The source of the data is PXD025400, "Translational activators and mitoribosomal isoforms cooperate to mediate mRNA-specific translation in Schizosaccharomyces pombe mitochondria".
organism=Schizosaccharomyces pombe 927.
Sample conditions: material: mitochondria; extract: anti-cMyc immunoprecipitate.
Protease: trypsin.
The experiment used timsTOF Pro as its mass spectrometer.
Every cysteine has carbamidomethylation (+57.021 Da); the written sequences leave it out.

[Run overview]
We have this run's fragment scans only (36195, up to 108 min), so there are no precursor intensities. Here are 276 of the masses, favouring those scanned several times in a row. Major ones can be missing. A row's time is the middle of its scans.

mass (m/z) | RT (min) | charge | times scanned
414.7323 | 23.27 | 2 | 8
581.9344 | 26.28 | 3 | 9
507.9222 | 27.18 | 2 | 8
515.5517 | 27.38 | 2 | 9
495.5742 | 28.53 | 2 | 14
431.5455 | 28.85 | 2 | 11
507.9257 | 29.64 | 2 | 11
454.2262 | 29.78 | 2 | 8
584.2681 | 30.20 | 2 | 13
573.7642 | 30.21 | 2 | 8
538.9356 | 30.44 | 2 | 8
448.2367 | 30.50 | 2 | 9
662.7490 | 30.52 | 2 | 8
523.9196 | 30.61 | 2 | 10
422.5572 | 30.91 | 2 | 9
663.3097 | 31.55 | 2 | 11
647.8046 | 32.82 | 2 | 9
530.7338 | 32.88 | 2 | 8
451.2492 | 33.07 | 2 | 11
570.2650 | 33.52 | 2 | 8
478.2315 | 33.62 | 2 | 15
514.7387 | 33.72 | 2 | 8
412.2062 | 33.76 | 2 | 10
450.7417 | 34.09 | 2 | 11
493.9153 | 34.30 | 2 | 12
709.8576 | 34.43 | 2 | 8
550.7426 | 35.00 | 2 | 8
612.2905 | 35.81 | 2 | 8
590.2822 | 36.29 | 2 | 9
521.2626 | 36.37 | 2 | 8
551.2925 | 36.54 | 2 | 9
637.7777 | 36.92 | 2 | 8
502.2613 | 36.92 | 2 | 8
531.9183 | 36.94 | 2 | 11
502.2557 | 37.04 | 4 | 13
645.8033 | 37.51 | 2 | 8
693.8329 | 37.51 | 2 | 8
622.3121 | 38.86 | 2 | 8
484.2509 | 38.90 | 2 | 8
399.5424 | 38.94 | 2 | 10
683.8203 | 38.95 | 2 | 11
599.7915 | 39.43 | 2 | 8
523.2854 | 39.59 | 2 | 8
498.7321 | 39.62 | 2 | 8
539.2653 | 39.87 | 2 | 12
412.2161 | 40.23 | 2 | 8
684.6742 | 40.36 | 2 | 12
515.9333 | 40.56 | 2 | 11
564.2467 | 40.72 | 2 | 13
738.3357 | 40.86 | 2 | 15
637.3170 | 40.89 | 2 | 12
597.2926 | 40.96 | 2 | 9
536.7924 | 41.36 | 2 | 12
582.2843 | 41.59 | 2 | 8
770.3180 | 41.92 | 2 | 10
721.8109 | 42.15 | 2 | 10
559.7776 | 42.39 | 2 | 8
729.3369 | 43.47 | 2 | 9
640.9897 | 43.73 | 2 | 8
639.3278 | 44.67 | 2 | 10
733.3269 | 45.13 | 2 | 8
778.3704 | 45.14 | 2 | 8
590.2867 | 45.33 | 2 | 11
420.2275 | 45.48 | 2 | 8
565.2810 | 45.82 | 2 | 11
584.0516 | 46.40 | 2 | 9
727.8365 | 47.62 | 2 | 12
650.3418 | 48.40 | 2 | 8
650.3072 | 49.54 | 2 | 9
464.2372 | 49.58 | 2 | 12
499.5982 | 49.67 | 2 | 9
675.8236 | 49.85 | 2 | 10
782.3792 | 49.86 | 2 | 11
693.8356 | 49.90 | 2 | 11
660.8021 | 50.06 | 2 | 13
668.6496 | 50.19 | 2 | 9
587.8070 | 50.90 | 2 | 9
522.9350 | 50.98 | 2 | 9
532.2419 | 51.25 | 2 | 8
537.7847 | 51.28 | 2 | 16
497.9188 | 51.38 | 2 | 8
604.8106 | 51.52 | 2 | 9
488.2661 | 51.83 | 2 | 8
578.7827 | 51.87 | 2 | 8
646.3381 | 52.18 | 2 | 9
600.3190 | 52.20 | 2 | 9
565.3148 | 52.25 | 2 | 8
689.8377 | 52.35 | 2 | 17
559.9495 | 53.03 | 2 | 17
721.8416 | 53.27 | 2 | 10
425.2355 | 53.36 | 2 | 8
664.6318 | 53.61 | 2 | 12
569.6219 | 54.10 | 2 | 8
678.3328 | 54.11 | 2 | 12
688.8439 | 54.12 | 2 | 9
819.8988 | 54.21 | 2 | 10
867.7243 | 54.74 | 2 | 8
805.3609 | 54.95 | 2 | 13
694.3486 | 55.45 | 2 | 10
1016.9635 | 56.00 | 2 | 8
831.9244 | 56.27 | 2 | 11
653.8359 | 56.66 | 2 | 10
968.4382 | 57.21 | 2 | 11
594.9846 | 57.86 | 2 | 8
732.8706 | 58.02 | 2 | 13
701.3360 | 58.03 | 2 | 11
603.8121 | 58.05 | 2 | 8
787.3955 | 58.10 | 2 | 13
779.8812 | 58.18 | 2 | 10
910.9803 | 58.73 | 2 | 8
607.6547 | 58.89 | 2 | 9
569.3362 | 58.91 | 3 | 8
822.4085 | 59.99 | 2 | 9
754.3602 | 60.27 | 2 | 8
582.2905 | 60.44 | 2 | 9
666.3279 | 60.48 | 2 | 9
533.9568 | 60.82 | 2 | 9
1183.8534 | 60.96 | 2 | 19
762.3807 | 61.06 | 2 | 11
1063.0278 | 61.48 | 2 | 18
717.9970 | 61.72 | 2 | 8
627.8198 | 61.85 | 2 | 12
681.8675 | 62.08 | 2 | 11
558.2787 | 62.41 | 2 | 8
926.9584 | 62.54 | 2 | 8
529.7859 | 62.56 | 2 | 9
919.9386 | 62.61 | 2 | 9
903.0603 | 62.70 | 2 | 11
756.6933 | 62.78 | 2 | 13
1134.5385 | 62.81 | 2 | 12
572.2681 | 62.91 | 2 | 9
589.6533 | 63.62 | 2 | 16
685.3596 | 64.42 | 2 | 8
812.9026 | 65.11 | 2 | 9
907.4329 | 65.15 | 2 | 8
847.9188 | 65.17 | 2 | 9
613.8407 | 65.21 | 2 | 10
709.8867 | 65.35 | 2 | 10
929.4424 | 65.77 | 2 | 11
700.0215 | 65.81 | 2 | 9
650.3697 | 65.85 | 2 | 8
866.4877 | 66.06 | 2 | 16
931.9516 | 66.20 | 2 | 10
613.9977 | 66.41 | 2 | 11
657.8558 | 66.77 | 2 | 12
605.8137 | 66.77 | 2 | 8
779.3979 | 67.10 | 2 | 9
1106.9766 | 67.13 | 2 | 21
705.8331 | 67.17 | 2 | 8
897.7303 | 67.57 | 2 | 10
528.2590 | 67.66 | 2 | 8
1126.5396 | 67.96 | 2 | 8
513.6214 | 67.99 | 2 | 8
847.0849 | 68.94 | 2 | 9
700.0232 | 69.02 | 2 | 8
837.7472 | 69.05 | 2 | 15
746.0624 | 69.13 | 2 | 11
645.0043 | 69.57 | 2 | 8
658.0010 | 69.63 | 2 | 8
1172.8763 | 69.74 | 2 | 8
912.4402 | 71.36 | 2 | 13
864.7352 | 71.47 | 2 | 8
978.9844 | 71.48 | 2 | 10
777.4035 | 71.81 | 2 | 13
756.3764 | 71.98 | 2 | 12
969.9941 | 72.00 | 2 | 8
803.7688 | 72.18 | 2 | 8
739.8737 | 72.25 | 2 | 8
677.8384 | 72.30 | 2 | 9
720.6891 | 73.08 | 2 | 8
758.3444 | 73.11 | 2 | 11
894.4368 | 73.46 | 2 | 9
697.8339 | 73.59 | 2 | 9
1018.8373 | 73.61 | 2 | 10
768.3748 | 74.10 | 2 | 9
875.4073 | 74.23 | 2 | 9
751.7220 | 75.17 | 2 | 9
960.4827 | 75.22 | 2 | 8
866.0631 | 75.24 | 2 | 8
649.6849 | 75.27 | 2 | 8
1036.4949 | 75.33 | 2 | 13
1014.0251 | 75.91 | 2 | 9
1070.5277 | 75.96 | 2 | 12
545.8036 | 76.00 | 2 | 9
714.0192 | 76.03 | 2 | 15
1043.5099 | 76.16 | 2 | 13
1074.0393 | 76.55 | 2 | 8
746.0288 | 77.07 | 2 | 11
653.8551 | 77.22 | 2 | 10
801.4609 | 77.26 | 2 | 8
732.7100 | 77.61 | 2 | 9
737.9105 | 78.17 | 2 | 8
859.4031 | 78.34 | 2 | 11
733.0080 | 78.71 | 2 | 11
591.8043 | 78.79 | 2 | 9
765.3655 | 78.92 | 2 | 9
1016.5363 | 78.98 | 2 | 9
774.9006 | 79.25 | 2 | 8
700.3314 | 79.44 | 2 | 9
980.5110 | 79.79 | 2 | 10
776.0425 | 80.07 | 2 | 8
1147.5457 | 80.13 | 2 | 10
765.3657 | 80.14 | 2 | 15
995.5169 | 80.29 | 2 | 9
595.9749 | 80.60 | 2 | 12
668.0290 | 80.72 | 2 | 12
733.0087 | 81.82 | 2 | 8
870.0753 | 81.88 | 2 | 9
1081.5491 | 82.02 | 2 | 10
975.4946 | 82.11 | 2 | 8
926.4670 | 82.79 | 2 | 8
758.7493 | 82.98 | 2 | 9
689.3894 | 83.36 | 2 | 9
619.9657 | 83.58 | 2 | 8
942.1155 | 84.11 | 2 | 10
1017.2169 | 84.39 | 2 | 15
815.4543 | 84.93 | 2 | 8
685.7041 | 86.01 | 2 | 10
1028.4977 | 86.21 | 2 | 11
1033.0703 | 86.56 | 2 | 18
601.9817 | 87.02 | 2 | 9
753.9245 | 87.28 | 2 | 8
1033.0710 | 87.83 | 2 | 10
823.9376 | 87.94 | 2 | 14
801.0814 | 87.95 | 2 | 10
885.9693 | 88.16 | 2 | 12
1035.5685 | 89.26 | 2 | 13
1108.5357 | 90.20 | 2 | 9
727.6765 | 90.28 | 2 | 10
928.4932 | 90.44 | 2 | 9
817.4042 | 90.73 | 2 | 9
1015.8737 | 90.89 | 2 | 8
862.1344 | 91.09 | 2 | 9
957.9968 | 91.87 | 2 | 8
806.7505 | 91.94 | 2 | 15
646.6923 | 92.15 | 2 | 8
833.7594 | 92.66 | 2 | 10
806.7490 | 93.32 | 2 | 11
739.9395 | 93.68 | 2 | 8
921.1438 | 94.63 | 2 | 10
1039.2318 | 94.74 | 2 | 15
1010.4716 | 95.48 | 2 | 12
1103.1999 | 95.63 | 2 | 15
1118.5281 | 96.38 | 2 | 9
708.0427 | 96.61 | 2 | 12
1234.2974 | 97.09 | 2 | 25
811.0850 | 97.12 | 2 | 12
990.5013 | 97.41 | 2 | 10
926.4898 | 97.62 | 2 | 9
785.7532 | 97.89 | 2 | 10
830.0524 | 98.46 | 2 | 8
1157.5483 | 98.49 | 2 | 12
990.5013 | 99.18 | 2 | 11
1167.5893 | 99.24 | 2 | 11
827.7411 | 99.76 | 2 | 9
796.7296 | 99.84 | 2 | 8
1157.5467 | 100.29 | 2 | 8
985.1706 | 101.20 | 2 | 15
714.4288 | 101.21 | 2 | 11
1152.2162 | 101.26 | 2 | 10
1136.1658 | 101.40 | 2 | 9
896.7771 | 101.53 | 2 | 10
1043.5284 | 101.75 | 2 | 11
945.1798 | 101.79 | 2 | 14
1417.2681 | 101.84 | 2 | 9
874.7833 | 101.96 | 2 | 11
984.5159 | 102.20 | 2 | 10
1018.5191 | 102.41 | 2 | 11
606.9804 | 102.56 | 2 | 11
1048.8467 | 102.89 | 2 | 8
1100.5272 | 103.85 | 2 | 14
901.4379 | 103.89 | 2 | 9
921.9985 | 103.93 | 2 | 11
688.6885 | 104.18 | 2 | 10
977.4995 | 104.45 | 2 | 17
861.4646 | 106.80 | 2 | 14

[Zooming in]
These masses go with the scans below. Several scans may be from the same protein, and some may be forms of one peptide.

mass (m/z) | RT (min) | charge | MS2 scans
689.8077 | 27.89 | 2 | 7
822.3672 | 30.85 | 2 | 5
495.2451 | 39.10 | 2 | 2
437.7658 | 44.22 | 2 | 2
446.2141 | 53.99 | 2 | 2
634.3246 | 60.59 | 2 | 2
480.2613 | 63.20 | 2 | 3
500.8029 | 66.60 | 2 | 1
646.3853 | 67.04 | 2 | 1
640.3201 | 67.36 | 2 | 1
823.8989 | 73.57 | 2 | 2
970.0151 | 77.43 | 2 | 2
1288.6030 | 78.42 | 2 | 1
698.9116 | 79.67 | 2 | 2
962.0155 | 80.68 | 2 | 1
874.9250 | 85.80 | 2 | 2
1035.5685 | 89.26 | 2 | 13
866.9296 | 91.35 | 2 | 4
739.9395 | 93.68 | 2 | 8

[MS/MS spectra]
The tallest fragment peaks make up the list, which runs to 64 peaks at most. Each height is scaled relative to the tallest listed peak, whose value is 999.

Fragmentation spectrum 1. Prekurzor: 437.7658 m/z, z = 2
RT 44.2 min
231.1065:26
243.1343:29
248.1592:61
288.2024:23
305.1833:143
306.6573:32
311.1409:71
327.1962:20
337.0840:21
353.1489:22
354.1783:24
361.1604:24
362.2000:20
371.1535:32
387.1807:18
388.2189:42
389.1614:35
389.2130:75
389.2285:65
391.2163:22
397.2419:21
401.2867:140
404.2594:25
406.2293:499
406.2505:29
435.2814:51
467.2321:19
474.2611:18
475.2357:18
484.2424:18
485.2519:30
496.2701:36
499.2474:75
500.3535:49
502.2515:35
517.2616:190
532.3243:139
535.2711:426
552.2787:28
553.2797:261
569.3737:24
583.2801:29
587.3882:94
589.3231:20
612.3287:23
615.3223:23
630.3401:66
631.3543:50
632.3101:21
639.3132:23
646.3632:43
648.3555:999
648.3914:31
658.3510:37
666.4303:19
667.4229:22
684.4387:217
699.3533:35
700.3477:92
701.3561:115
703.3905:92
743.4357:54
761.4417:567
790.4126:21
Rank 1: ILIETGTK
Certainty: 0.99
Assignments: 648.3555 y6, 761.4417 y7, 406.2293 y4, 535.2711 y5, 517.2616 y5-H2O, 305.1833 y3, 630.3401 y6-H2O, 248.1592 y2, 743.4357 y7-H2O, 388.2189 y4-H2O, 243.1343 internal IE

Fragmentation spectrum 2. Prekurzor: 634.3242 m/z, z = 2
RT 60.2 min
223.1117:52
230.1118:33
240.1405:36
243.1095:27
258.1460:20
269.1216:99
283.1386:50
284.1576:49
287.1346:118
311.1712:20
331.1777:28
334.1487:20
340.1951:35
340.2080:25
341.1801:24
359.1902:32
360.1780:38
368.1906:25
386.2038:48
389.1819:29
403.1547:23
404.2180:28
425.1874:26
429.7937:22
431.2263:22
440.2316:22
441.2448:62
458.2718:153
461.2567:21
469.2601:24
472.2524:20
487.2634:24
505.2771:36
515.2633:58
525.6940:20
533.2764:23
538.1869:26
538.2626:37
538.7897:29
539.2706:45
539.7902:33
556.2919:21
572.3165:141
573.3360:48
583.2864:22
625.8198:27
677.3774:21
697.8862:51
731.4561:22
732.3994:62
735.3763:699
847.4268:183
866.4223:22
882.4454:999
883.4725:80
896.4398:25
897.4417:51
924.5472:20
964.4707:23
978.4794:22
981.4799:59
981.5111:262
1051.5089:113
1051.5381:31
Rank 1: GAGTVFYNPVSR
Certainty: 0.90
Assignments: 882.4454 y7, 735.3763 y6, 981.5111 y8, 458.2718 y4, 572.3165 y5, 287.1346 b4, 269.1216 b4-H2O, 441.2448 y4-NH3, 515.2633 b6-H2O, 284.1576 internal PVS, 386.2038 b5, 505.2771 a6, 230.1118 internal AGT, 359.1902 y6-H2O 2+, 625.8198 precursor-NH3 2+, 368.1906 y6 2+, 533.2764 b6, 258.1460 internal GTV, 311.1712 internal NPV

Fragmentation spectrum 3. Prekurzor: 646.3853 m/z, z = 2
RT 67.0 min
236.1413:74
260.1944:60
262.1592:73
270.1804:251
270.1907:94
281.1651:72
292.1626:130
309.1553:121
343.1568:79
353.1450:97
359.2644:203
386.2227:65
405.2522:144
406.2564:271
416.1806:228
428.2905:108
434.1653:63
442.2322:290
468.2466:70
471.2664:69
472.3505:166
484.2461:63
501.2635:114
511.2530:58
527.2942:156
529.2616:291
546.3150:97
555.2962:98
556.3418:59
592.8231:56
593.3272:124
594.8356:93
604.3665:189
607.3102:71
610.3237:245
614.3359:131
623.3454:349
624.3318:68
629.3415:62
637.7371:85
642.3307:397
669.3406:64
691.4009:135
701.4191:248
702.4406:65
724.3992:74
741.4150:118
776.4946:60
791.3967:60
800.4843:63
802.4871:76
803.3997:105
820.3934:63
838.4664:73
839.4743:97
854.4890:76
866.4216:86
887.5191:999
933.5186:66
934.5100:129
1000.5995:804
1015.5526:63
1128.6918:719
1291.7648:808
Rank 1: YKLSVNDLVIK
Certainty: 0.99
Assignments: 887.5191 y8, 1291.7648 precursor, 1000.5995 y9, 1128.6918 y10, 701.4191 y6, 359.2644 y3, 472.3505 y4, 405.2522 b3, 292.1626 b2, 803.3997 b7-NH3, 933.5186 b8, 800.4843 y7, 1015.5526 b9-NH3, 260.1944 y2, 556.3418 y10-NH3 2+

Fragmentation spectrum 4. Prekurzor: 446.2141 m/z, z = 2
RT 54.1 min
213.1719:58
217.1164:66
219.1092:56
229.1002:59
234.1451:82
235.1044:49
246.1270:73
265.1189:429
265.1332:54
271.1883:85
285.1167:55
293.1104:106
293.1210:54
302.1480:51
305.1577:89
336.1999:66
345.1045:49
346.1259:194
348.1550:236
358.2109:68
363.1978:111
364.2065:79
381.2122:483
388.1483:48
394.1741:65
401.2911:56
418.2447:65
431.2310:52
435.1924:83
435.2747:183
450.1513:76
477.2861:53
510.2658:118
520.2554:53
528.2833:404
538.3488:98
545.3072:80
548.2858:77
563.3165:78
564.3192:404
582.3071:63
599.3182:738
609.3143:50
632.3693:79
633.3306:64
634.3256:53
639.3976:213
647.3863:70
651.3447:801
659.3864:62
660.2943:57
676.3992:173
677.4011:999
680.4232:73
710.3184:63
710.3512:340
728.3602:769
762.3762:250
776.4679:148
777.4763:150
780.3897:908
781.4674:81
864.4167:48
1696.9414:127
Rank 1: YEAFFSK
Certainty: 0.99
Assignments: 728.3602 y6, 599.3182 y5, 381.2122 y3, 265.1189 a2, 528.2833 y4, 710.3512 y6-H2O, 348.1550 internal EAF, 510.2658 y4-H2O, 363.1978 y3-H2O, 293.1104 b2, 234.1451 y2, 217.1164 y2-NH3

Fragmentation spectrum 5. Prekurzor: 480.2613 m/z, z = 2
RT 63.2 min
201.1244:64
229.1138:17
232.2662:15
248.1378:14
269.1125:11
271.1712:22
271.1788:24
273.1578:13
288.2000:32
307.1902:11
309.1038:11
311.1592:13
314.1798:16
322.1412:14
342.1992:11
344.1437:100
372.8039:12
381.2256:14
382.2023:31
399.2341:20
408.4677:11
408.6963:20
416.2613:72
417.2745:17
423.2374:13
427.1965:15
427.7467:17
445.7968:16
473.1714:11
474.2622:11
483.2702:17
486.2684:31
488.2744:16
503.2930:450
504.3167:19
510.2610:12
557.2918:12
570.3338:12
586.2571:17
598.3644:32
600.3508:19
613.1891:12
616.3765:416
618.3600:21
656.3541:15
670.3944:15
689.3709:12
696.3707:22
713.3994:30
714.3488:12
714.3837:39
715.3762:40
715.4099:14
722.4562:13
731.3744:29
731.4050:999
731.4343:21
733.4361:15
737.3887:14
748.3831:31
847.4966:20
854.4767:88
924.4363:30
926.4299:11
Rank 1: DLDLSQIR
Certainty: 0.99
Assignments: 731.4050 y6, 503.2930 y4, 616.3765 y5, 344.1437 b3, 416.2613 y3, 201.1244 a2, 714.3837 y6-NH3, 598.3644 y5-H2O, 288.2000 y2, 486.2684 y4-NH3, 713.3994 y6-H2O, 271.1788 y2-NH3, 399.2341 y3-NH3, 229.1138 b2, 342.1992 internal LDL

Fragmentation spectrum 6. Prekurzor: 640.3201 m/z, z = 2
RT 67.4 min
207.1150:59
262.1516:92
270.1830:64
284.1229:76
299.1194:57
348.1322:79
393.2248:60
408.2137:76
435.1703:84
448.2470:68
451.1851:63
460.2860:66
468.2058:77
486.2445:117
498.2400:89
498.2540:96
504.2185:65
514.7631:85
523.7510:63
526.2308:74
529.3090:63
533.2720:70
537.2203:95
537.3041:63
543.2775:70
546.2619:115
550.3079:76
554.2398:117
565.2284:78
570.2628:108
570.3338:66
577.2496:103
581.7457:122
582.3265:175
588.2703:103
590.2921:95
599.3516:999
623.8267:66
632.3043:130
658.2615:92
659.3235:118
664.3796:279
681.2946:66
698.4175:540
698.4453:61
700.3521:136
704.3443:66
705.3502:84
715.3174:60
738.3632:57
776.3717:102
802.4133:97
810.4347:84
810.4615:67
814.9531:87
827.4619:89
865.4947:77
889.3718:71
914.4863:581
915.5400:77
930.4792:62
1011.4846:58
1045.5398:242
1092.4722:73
Rank 1: AYMSEVPVLDR
Certainty: 0.99
Assignments: 599.3516 y5, 914.4863 y8, 698.4175 y6, 1045.5398 y9, 582.3265 y5-NH3, 827.4619 y7, 514.7631 y9-NH3 2+, 435.1703 b4-H2O, 810.4347 y7-NH3, 348.1322 b3-H2O, 681.2946 b6, 207.1150 a2

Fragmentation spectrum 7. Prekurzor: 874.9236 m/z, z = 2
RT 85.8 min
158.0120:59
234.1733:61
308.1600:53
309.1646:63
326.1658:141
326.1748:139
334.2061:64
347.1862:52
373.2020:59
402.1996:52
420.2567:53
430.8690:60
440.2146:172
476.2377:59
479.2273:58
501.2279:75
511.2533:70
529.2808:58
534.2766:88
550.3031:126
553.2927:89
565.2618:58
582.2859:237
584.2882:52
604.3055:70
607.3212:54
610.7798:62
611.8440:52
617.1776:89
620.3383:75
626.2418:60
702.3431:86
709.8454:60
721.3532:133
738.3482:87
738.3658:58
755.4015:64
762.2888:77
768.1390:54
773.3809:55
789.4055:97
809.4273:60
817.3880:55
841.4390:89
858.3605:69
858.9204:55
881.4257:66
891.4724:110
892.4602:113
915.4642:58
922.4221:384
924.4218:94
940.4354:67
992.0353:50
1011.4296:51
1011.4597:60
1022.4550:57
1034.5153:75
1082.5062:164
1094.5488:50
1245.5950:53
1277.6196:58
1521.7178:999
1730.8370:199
Rank 1: QVPEVNAAWM(ox)GDFIR
Certainty: 0.98
Assignments: 1521.7178 y13, 922.4221 y7-H2O, 582.2859 internal PEVNAA, 440.2146 internal PEVN, 1082.5062 y9, 721.3532 b7-NH3, 550.3031 y4, 553.2927 b5, 511.2533 internal PEVNA, 940.4354 y7, 1011.4597 y8, 809.4273 b8, 738.3658 b7, 1277.6196 y11-H2O, 607.3212 y5, 308.1600 b3-NH3

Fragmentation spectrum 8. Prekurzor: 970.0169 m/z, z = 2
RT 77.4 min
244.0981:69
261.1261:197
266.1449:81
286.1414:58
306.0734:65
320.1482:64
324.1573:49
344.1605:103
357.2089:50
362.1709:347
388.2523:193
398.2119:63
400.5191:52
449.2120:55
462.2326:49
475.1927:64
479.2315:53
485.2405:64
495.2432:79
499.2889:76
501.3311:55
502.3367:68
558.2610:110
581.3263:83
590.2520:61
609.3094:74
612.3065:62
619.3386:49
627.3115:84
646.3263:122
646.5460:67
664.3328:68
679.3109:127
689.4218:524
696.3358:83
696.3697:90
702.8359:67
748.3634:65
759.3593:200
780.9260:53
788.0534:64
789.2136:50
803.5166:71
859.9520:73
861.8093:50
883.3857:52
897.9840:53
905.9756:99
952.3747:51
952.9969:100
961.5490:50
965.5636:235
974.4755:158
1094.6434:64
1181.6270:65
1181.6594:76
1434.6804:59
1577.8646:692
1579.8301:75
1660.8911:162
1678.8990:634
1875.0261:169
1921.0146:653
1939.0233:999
Rank 1: IM(ox)TPSVNSQYISTIGLAK
Certainty: 0.90
Assignments: 1939.0233 precursor, 1577.8646 y15, 1678.8990 y16, 689.4218 y7, 362.1709 b3, 965.5636 y9, 759.3593 b7, 261.1261 b2, 388.2523 y4, 1660.8911 y16-H2O, 974.4755 b9, 344.1605 b3-H2O, 627.3115 b6-H2O, 581.3263 b6-CH4SO, 286.1414 internal TPS, 501.3311 y5, 780.9260 y15-NH3 2+

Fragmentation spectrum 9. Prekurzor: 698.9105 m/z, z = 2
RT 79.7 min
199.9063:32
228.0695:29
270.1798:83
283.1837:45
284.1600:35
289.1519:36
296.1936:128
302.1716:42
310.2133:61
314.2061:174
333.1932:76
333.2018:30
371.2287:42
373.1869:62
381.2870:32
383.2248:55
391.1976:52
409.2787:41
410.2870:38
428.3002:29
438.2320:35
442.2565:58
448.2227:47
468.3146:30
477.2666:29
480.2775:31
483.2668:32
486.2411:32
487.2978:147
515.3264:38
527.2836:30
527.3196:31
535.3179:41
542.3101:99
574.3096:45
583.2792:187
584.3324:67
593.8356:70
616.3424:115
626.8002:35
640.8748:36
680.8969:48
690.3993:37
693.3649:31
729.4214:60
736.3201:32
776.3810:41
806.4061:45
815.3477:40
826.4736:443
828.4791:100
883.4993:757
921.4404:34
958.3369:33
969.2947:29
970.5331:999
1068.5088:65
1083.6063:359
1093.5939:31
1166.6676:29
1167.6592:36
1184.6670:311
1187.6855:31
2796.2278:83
Rank 1: VLTISGPLENVVR
Certainty: 0.99
Assignments: 970.5331 y9, 883.4993 y8, 826.4736 y7, 1083.6063 y10, 1184.6670 y11, 314.2061 b3, 487.2978 y4, 296.1936 b3-H2O, 616.3424 y5, 542.3101 y10 2+, 584.3324 y11-NH3 2+, 729.4214 y6, 442.2565 y8 2+, 302.1716 internal TIS, 409.2787 b4-H2O, 690.3993 precursor-NH3 2+, 640.8748 y12-NH3 2+, 1167.6592 y11-NH3, 284.1600 internal TIS-H2O, 1166.6676 y11-H2O

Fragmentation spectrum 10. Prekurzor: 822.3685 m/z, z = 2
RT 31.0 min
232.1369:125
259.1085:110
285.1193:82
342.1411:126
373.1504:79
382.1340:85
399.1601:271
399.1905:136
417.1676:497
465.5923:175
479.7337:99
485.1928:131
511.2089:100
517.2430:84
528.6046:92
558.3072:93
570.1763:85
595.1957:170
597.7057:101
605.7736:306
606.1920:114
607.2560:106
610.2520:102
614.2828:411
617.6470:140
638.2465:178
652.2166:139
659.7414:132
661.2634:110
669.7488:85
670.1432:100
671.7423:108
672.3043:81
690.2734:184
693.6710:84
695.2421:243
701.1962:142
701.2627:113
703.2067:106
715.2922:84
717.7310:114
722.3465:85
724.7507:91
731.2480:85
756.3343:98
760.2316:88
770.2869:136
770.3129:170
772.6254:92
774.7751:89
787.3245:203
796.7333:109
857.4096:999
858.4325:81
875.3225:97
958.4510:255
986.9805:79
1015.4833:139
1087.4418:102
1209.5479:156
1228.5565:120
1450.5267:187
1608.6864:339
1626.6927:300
Rank 1: NSTNPDGTPSDANTPR
Certainty: 0.90
Assignments: 857.4096 y8, 417.1676 b4, 614.2828 y12 2+, 605.7736 y12-NH3 2+, 399.1601 b4-H2O, 958.4510 y9, 787.3245 b8, 1209.5479 y12-H2O, 1015.4833 y10, 770.2869 b8-NH3, 479.7337 y9 2+, 756.3343 y15-H2O 2+, 558.3072 y5, 285.1193 b3-H2O

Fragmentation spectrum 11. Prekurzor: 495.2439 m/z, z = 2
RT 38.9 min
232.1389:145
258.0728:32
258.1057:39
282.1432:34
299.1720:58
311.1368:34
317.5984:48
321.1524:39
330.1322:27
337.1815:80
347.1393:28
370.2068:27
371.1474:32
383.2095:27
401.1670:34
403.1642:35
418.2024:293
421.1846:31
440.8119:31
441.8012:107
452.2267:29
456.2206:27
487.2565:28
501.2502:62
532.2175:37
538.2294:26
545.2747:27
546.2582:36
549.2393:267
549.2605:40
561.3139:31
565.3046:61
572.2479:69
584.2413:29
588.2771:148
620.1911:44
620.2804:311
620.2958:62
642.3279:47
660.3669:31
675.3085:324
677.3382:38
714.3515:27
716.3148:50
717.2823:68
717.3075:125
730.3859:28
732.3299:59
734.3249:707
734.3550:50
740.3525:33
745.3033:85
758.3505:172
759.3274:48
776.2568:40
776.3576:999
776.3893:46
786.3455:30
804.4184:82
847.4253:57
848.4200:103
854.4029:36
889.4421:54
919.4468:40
Rank 1: AALNAMADGR
Certainty: 0.99
Assignments: 734.3249 y7, 620.2804 y6, 418.2024 y4, 549.2393 y5, 758.3505 b8, 232.1389 y2, 717.3075 y7-NH3, 299.1720 internal ALN, 716.3148 y7-H2O, 532.2175 y5-NH3, 740.3525 b8-H2O, 370.2068 b4
Another precursor seems to contribute: TITSSYYR/2 at m/z 495.75, with 588.2771 y4, 675.3085 y5, 776.3576 y6, 889.4421 y7

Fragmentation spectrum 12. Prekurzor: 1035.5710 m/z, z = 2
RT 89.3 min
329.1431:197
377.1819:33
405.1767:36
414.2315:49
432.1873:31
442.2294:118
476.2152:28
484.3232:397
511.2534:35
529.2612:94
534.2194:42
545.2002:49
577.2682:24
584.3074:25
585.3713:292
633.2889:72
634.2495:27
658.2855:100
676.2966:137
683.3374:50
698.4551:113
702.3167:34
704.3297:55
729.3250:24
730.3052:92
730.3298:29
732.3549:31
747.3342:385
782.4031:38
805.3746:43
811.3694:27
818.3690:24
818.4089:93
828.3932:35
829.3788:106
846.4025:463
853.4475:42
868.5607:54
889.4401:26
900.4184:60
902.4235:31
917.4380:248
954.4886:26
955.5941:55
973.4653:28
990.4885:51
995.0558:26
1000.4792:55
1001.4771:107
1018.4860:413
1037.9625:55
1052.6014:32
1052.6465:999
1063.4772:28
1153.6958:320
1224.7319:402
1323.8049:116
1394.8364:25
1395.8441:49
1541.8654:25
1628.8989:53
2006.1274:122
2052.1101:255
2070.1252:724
Rank 1: NVDISM(ox)AVATPSGLITPVIR
Certainty: 0.99
Assignments: 1052.6465 y10, 2070.1252 precursor, 846.4025 b8, 1018.4860 b10, 1224.7319 y12, 484.3232 y4, 747.3342 b7, 1153.6958 y11, 585.3713 y5, 917.4380 b9, 329.1431 b3, 676.2966 b6, 442.2294 b4, 1323.8049 y13, 698.4551 y6, 829.3788 b8-NH3, 658.2855 b6-H2O, 529.2612 b5, 818.4089 a8, 730.3052 b7-NH3, 900.4184 b9-NH3, 1000.4792 b10-H2O, 955.5941 y9, 868.5607 y8, 1628.8989 y16, 990.4885 a10, 683.3374 b7-CH4SO, 414.2315 a4, 782.4031 b8-CH4SO, 405.1767 internal SM(ox)AV, 511.2534 b5-H2O, 828.3932 b8-H2O, 954.4886 b10-CH4SO, 889.4401 a9, 1394.8364 y14, 1541.8654 y15, 729.3250 b7-H2O

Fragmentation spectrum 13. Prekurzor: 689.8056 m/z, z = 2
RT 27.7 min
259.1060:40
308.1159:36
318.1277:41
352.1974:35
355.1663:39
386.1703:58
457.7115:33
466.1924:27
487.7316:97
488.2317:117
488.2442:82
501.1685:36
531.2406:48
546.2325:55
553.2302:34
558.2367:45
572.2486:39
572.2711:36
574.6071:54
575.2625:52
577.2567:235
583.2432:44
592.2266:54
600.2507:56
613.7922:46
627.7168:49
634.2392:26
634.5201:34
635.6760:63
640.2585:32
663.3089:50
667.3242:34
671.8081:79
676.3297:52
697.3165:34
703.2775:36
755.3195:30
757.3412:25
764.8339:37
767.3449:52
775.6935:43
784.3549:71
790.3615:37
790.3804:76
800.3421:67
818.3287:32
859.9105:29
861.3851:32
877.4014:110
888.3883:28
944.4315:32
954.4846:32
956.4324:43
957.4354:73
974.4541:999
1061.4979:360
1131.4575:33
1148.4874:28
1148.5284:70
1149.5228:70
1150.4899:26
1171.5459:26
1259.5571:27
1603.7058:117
Rank 1: ETSSPSNVSGEER
Certainty: 0.99
Assignments: 974.4541 y9, 1061.4979 y10, 577.2567 y5, 488.2317 y9 2+ M+1, 877.4014 y8, 487.7316 y9 2+, 957.4354 y9-NH3, 784.3549 b8-H2O, 1148.5284 y11, 1149.5228 y11 M+1, 386.1703 internal SPSN, 676.3297 y6, 531.2406 y10 2+, 956.4324 y9-H2O, 318.1277 b3, 790.3615 y7, 703.2775 b7

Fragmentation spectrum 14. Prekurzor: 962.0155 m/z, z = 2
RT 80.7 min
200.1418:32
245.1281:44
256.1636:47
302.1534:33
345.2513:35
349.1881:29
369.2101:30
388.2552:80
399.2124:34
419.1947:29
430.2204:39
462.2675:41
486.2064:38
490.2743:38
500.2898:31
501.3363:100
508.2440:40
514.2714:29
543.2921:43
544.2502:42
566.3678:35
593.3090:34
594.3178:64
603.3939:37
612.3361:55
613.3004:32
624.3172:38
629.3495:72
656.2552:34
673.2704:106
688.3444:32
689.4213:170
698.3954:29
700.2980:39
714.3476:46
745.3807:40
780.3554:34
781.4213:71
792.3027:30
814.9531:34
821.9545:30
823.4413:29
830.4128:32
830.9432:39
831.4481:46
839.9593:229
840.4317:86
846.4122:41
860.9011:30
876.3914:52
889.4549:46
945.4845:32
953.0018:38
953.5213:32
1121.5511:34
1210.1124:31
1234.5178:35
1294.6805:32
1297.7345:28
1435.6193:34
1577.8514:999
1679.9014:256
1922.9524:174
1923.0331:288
Relative to scan 8, this peptide measures about 16.00 Da lighter. Shared peaks include that scan's y4, y5, y7 and y15. Moved by the same mass: that scan's b2 to 245.1281.
Rank 1: IMTPSVNSQYISTIGLAK
Certainty: 0.90
Assignments: 1577.8514 y15, 1923.0331 precursor, 839.9593 y16 2+, 689.4213 y7, 501.3363 y5, 388.2552 y4, 831.4481 y16-NH3 2+, 245.1281 b2, 830.9432 y16-H2O 2+, 953.0018 precursor-H2O 2+, 1121.5511 b10, 830.4128 b8, 1294.6805 y12, 953.5213 precursor-NH3 2+

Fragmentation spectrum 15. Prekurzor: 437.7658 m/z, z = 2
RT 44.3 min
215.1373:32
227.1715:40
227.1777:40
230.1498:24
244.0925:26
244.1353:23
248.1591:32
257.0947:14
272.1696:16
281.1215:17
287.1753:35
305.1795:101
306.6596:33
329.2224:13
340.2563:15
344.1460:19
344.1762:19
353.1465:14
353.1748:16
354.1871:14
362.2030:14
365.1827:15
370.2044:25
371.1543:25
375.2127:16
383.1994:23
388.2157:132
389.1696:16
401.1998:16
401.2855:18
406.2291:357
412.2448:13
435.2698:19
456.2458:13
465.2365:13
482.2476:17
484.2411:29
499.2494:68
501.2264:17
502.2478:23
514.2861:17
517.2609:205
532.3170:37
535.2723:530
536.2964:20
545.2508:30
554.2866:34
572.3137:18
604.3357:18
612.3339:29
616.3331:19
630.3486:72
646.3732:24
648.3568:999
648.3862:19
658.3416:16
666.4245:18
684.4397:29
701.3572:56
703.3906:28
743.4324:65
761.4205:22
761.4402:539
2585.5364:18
Same precursor as scan 1 and at about the same time. Recurring here: that scan's y2, y3, y4, y5, y6 and y7.
Rank 1: ILIETGTK
Certainty: 0.99
Assignments: 648.3568 y6, 761.4402 y7, 535.2723 y5, 406.2291 y4, 517.2609 y5-H2O, 388.2157 y4-H2O, 305.1795 y3, 630.3486 y6-H2O, 743.4324 y7-H2O, 227.1777 b2, 287.1753 y3-H2O, 248.1591 y2, 230.1498 y2-H2O, 389.1696 internal ETGT, 401.1998 internal IETG, 340.2563 b3

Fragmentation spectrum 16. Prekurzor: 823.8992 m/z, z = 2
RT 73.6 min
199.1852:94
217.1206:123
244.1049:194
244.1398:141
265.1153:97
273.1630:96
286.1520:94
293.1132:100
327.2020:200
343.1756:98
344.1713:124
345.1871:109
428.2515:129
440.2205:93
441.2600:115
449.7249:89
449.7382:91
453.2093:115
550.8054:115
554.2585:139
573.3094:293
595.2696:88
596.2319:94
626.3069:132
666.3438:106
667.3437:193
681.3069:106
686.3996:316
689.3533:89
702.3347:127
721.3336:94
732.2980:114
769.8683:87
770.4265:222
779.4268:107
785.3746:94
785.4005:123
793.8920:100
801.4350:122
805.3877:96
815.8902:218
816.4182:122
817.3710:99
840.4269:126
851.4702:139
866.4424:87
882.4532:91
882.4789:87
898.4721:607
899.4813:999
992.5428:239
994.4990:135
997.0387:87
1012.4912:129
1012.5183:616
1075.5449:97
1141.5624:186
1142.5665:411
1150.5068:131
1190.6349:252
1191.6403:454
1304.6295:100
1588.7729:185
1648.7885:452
Rank 1: GWVYENPDLNNLGR
Certainty: 0.99
Assignments: 1012.5183 y9, 898.4721 y8, 686.3996 y6, 573.3094 y5, 244.1049 b2, 667.3437 internal PDLNNL, 1141.5624 y10, 554.2585 internal PDLNN, 994.4990 y9-H2O, 801.4350 y7, 441.2600 y4-H2O, 732.2980 b6-NH3, 1304.6295 y11, 343.1756 b3, 449.7382 y8 2+
Another precursor seems to contribute: IVNEPTAAAIAYGLDK/2 at m/z 823.45, with 327.2020 b3, 666.3438 y6, 779.4268 y7, 992.5428 y10, 1190.6349 y12

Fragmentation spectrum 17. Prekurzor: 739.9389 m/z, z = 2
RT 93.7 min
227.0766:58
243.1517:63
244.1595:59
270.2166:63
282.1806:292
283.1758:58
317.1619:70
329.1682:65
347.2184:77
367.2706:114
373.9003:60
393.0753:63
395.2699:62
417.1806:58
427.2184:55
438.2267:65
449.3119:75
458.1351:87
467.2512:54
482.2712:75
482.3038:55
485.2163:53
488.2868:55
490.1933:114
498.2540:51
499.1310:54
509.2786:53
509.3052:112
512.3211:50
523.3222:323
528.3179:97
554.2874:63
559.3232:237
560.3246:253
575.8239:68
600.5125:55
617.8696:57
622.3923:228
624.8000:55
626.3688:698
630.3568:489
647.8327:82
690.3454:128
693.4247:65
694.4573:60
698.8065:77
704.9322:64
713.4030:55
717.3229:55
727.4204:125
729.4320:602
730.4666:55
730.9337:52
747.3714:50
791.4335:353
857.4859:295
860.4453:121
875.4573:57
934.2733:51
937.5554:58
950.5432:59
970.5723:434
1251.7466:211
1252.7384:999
Rank 1: NLPALLQVAPFAPK
Certainty: 0.90
Assignments: 626.3688 y12 2+, 729.4320 y7, 630.3568 y6, 970.5723 y9, 523.3222 internal PALLQ, 857.4859 y8, 282.1806 internal LPA, 559.3232 y5, 622.3923 b6, 1251.7466 y12, 509.3052 b5, 617.8696 y12-NH3 2+, 730.9337 precursor-H2O 2+

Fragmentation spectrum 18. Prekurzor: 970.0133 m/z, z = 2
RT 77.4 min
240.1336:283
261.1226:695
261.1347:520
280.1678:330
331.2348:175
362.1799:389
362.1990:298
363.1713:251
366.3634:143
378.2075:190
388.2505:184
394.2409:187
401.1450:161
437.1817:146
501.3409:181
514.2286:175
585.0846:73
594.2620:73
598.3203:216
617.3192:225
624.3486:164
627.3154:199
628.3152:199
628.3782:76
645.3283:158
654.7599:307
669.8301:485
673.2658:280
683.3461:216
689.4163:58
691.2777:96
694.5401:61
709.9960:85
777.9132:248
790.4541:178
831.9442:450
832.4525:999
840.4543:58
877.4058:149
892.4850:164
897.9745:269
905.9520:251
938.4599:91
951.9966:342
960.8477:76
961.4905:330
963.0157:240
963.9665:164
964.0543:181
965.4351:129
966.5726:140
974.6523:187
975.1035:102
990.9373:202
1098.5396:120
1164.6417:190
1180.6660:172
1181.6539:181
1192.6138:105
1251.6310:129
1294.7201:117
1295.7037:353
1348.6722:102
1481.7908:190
Same precursor as scan 8 and at about the same time. The peaks in common include scan 8's b2, b3, y4, y5 and y7.
Rank 1: IM(ox)TPSVNSQYISTIGLAK
Certainty: 0.90
Assignments: 261.1226 b2, 362.1799 b3, 961.4905 precursor-NH3 2+, 627.3154 b6-H2O, 388.2505 y4, 501.3409 y5, 331.2348 y3, 1180.6660 y11, 645.3283 b6, 1294.7201 y12, 689.4163 y7

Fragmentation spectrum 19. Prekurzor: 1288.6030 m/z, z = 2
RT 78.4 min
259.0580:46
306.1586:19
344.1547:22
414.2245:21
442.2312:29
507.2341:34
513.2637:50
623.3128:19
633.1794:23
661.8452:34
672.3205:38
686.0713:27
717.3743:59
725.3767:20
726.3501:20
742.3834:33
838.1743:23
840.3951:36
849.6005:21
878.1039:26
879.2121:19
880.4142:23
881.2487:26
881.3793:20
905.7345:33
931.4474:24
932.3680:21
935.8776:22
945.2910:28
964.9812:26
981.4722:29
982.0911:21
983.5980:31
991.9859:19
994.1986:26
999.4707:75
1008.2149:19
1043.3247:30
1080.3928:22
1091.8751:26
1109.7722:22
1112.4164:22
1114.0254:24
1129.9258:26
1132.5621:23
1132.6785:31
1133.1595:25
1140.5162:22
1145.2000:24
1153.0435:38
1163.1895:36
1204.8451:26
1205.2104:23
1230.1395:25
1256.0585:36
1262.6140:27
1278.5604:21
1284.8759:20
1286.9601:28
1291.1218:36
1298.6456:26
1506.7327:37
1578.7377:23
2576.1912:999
Rank 1: ATTPAASAADAAAPGDYEDLPLSNMR
Certainty: 0.90
Assignments: 2576.1912 precursor, 999.4707 b12, 717.3743 y6, 513.2637 b6, 507.2341 y4, 742.3834 b9, 442.2312 b5, 981.4722 b12-H2O, 306.1586 y2

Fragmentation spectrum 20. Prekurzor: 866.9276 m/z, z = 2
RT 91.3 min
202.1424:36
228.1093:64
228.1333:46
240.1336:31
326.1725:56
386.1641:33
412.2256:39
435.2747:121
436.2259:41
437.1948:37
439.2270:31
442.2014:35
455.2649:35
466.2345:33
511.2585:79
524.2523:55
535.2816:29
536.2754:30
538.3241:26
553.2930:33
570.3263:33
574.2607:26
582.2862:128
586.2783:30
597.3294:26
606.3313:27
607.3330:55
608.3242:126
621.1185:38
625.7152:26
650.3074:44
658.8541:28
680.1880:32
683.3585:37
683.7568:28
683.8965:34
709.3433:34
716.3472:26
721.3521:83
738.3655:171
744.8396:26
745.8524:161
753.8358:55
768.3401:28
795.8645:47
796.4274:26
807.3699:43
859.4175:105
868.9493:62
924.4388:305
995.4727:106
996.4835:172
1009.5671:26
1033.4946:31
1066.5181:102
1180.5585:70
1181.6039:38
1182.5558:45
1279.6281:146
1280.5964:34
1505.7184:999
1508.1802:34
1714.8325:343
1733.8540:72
Against scan 7, the neutral mass is about 15.99 Da lighter. The peaks in common include scan 7's b5 and b7. Moved by the same mass: scan 7's y7 to 924.4388, y8 to 995.4727, y9 to 1066.5181, y13 to 1505.7184.
Rank 1: QVPEVNAAWMGDFIR
Certainty: 0.99
Assignments: 1505.7184 y13, 924.4388 y7, 738.3655 b7, 1279.6281 y11, 582.2862 internal PEVNAA, 435.2747 y3, 995.4727 y8, 1066.5181 y9, 721.3521 b7-NH3, 1180.5585 y10, 326.1725 internal VPE, 228.1333 b2, 650.3074 b6-NH3, 436.2259 b4-H2O, 437.1948 b4-NH3, 1280.5964 b12-H2O, 553.2930 b5, 536.2754 b5-NH3, 535.2816 b5-H2O, 744.8396 y13-NH3 2+

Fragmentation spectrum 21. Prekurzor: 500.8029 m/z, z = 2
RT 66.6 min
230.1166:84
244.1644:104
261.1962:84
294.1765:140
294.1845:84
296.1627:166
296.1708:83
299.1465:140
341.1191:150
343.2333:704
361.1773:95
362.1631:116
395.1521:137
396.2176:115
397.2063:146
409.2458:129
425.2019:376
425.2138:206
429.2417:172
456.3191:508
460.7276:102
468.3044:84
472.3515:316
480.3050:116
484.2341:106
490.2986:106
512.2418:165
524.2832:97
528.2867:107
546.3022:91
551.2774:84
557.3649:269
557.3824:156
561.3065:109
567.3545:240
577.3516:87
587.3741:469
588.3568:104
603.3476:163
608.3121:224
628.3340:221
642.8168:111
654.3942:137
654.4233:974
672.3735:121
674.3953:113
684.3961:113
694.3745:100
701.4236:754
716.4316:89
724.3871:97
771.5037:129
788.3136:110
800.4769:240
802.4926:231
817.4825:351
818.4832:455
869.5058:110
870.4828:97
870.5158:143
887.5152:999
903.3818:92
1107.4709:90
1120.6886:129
Relative to scan 3, the neutral mass is about 291.16 Da lighter. The peaks in common include scan 3's y4, y6, y7 and y8.
Rank 1: LSVNDLVIK
Certainty: 0.99
Assignments: 887.5152 y8, 701.4236 y6, 587.3741 y5, 472.3515 y4, 800.4769 y7, 512.2418 b5-NH3, 397.2063 b4-NH3, 396.2176 b4-H2O, 684.3961 y6-NH3, 869.5058 y8-H2O, 724.3871 b7-NH3, 870.4828 y8-NH3
Another precursor seems to contribute: LAYPTLPVK/2 at m/z 501.30, with 343.2333 y3, 456.3191 y4, 557.3649 y5, 817.4825 y7

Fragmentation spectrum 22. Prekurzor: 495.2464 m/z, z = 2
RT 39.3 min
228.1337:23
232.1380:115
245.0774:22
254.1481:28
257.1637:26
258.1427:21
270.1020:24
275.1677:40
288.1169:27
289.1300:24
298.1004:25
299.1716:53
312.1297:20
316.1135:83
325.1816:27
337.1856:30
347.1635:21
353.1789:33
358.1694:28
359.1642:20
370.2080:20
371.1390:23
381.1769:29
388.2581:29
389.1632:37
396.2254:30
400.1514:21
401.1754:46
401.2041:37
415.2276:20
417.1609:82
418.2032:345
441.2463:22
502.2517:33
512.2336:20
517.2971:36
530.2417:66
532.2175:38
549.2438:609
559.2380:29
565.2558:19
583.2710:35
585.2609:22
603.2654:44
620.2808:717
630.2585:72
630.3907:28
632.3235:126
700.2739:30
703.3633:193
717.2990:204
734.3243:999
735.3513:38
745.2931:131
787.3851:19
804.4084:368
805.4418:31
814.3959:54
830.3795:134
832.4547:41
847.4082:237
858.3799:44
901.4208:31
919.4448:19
The same precursor as scan 11 and at about the same time. Recurring here: that scan's b4, y2, y4, y5, y6 and y7.
Rank 1: AALNAMADGR
Certainty: 0.99
Assignments: 734.3243 y7, 620.2808 y6, 549.2438 y5, 418.2032 y4, 847.4082 y8, 717.2990 y7-NH3, 830.3795 y8-NH3, 232.1380 y2, 299.1716 internal ALN, 401.1754 y4-NH3, 532.2175 y5-NH3, 353.1789 b4-NH3, 901.4208 y9-NH3, 228.1337 internal LN, 441.2463 b5, 347.1635 y3, 370.2080 b4
Another precursor seems to contribute: ALTADEIQK/2 at m/z 494.77, with 517.2971 y4, 632.3235 y5, 703.3633 y6, 804.4084 y7

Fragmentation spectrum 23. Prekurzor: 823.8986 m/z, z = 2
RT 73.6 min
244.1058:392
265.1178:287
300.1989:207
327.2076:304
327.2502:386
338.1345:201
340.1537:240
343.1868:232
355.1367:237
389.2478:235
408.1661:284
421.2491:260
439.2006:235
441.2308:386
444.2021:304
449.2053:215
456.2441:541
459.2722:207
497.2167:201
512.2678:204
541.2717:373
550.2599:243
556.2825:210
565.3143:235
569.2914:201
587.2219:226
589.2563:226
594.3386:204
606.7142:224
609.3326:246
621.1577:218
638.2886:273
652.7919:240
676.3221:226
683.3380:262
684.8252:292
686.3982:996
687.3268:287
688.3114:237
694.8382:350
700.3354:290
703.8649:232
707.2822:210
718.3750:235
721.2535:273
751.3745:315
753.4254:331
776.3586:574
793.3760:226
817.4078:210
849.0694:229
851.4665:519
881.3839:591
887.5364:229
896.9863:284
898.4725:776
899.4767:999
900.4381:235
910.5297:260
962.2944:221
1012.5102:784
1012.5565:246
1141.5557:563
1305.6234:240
Same precursor as scan 16 and at about the same time. Recurring here: that scan's b2, y6, y8, y9 and y10.
Rank 1: GWVYENPDLNNLGR
Certainty: 0.90
Assignments: 686.3982 y6, 1012.5102 y9, 898.4725 y8, 1141.5557 y10, 244.1058 b2, 441.2308 y8-NH3 2+, 556.2825 y5-NH3, 459.2722 y4

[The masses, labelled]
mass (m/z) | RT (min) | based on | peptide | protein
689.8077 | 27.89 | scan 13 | ETSSPSNVSGEER | lat1
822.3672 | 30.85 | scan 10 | NSTNPDGTPSDANTPR | rnc1
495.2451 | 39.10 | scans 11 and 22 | AALNAMADGR | lat1
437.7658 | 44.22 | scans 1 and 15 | ILIETGTK | lat1
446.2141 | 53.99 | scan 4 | YEAFFSK | sur2
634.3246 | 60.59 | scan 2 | GAGTVFYNPVSR | rnc1
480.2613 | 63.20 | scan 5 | DLDLSQIR | lat1
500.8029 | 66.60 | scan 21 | LSVNDLVIK | lat1
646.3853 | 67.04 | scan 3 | YKLSVNDLVIK | lat1
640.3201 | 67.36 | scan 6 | AYMSEVPVLDR | SPBC29B5.04c
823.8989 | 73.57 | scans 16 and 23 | GWVYENPDLNNLGR | SPBC29B5.04c
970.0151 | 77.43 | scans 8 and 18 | IM(ox)TPSVNSQYISTIGLAK | SPBC29B5.04c
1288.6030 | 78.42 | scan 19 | ATTPAASAADAAAPGDYEDLPLSNMR | lat1
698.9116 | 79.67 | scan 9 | VLTISGPLENVVR | rnc1
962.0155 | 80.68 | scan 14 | IMTPSVNSQYISTIGLAK | SPBC29B5.04c
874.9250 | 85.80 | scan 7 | QVPEVNAAWM(ox)GDFIR | lat1
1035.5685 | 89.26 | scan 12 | NVDISM(ox)AVATPSGLITPVIR | lat1
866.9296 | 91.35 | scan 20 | QVPEVNAAWMGDFIR | lat1
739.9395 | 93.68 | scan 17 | NLPALLQVAPFAPK | sur2

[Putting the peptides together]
- Scans 1, 3, 5, 7, 11, 12, 13, 15, 19, 20, 21 and 22: 9 peptides of Dihydrolipoyllysine-residue acetyltransferase component of pyruvate dehydrogenase complex, mitochondrial (lat1, O59816). These scans cover residues 110-117, 170-182, 200-207, 239-264, 297-317, 325-339 and 343-362 of its 483 residues.
- Scans 2, 9 and 10: 3 peptides of RNA-binding protein rnc1 (rnc1, O74919). These scans cover residues 140-152, 164-179 and 254-265 of its 398 residues.
- Scans 4 and 17: 2 peptides of Sphingolipid C4-hydroxylase sur2 (sur2, O94298). These scans cover residues 102-122 of its 293 residues.
- Scans 6, 8, 14, 16, 18 and 23: 3 peptides of Uncharacterized protein C29B5.04c (SPBC29B5.04c, Q9HGP1). These scans cover residues 51-64, 176-193 and 278-288 of its 605 residues.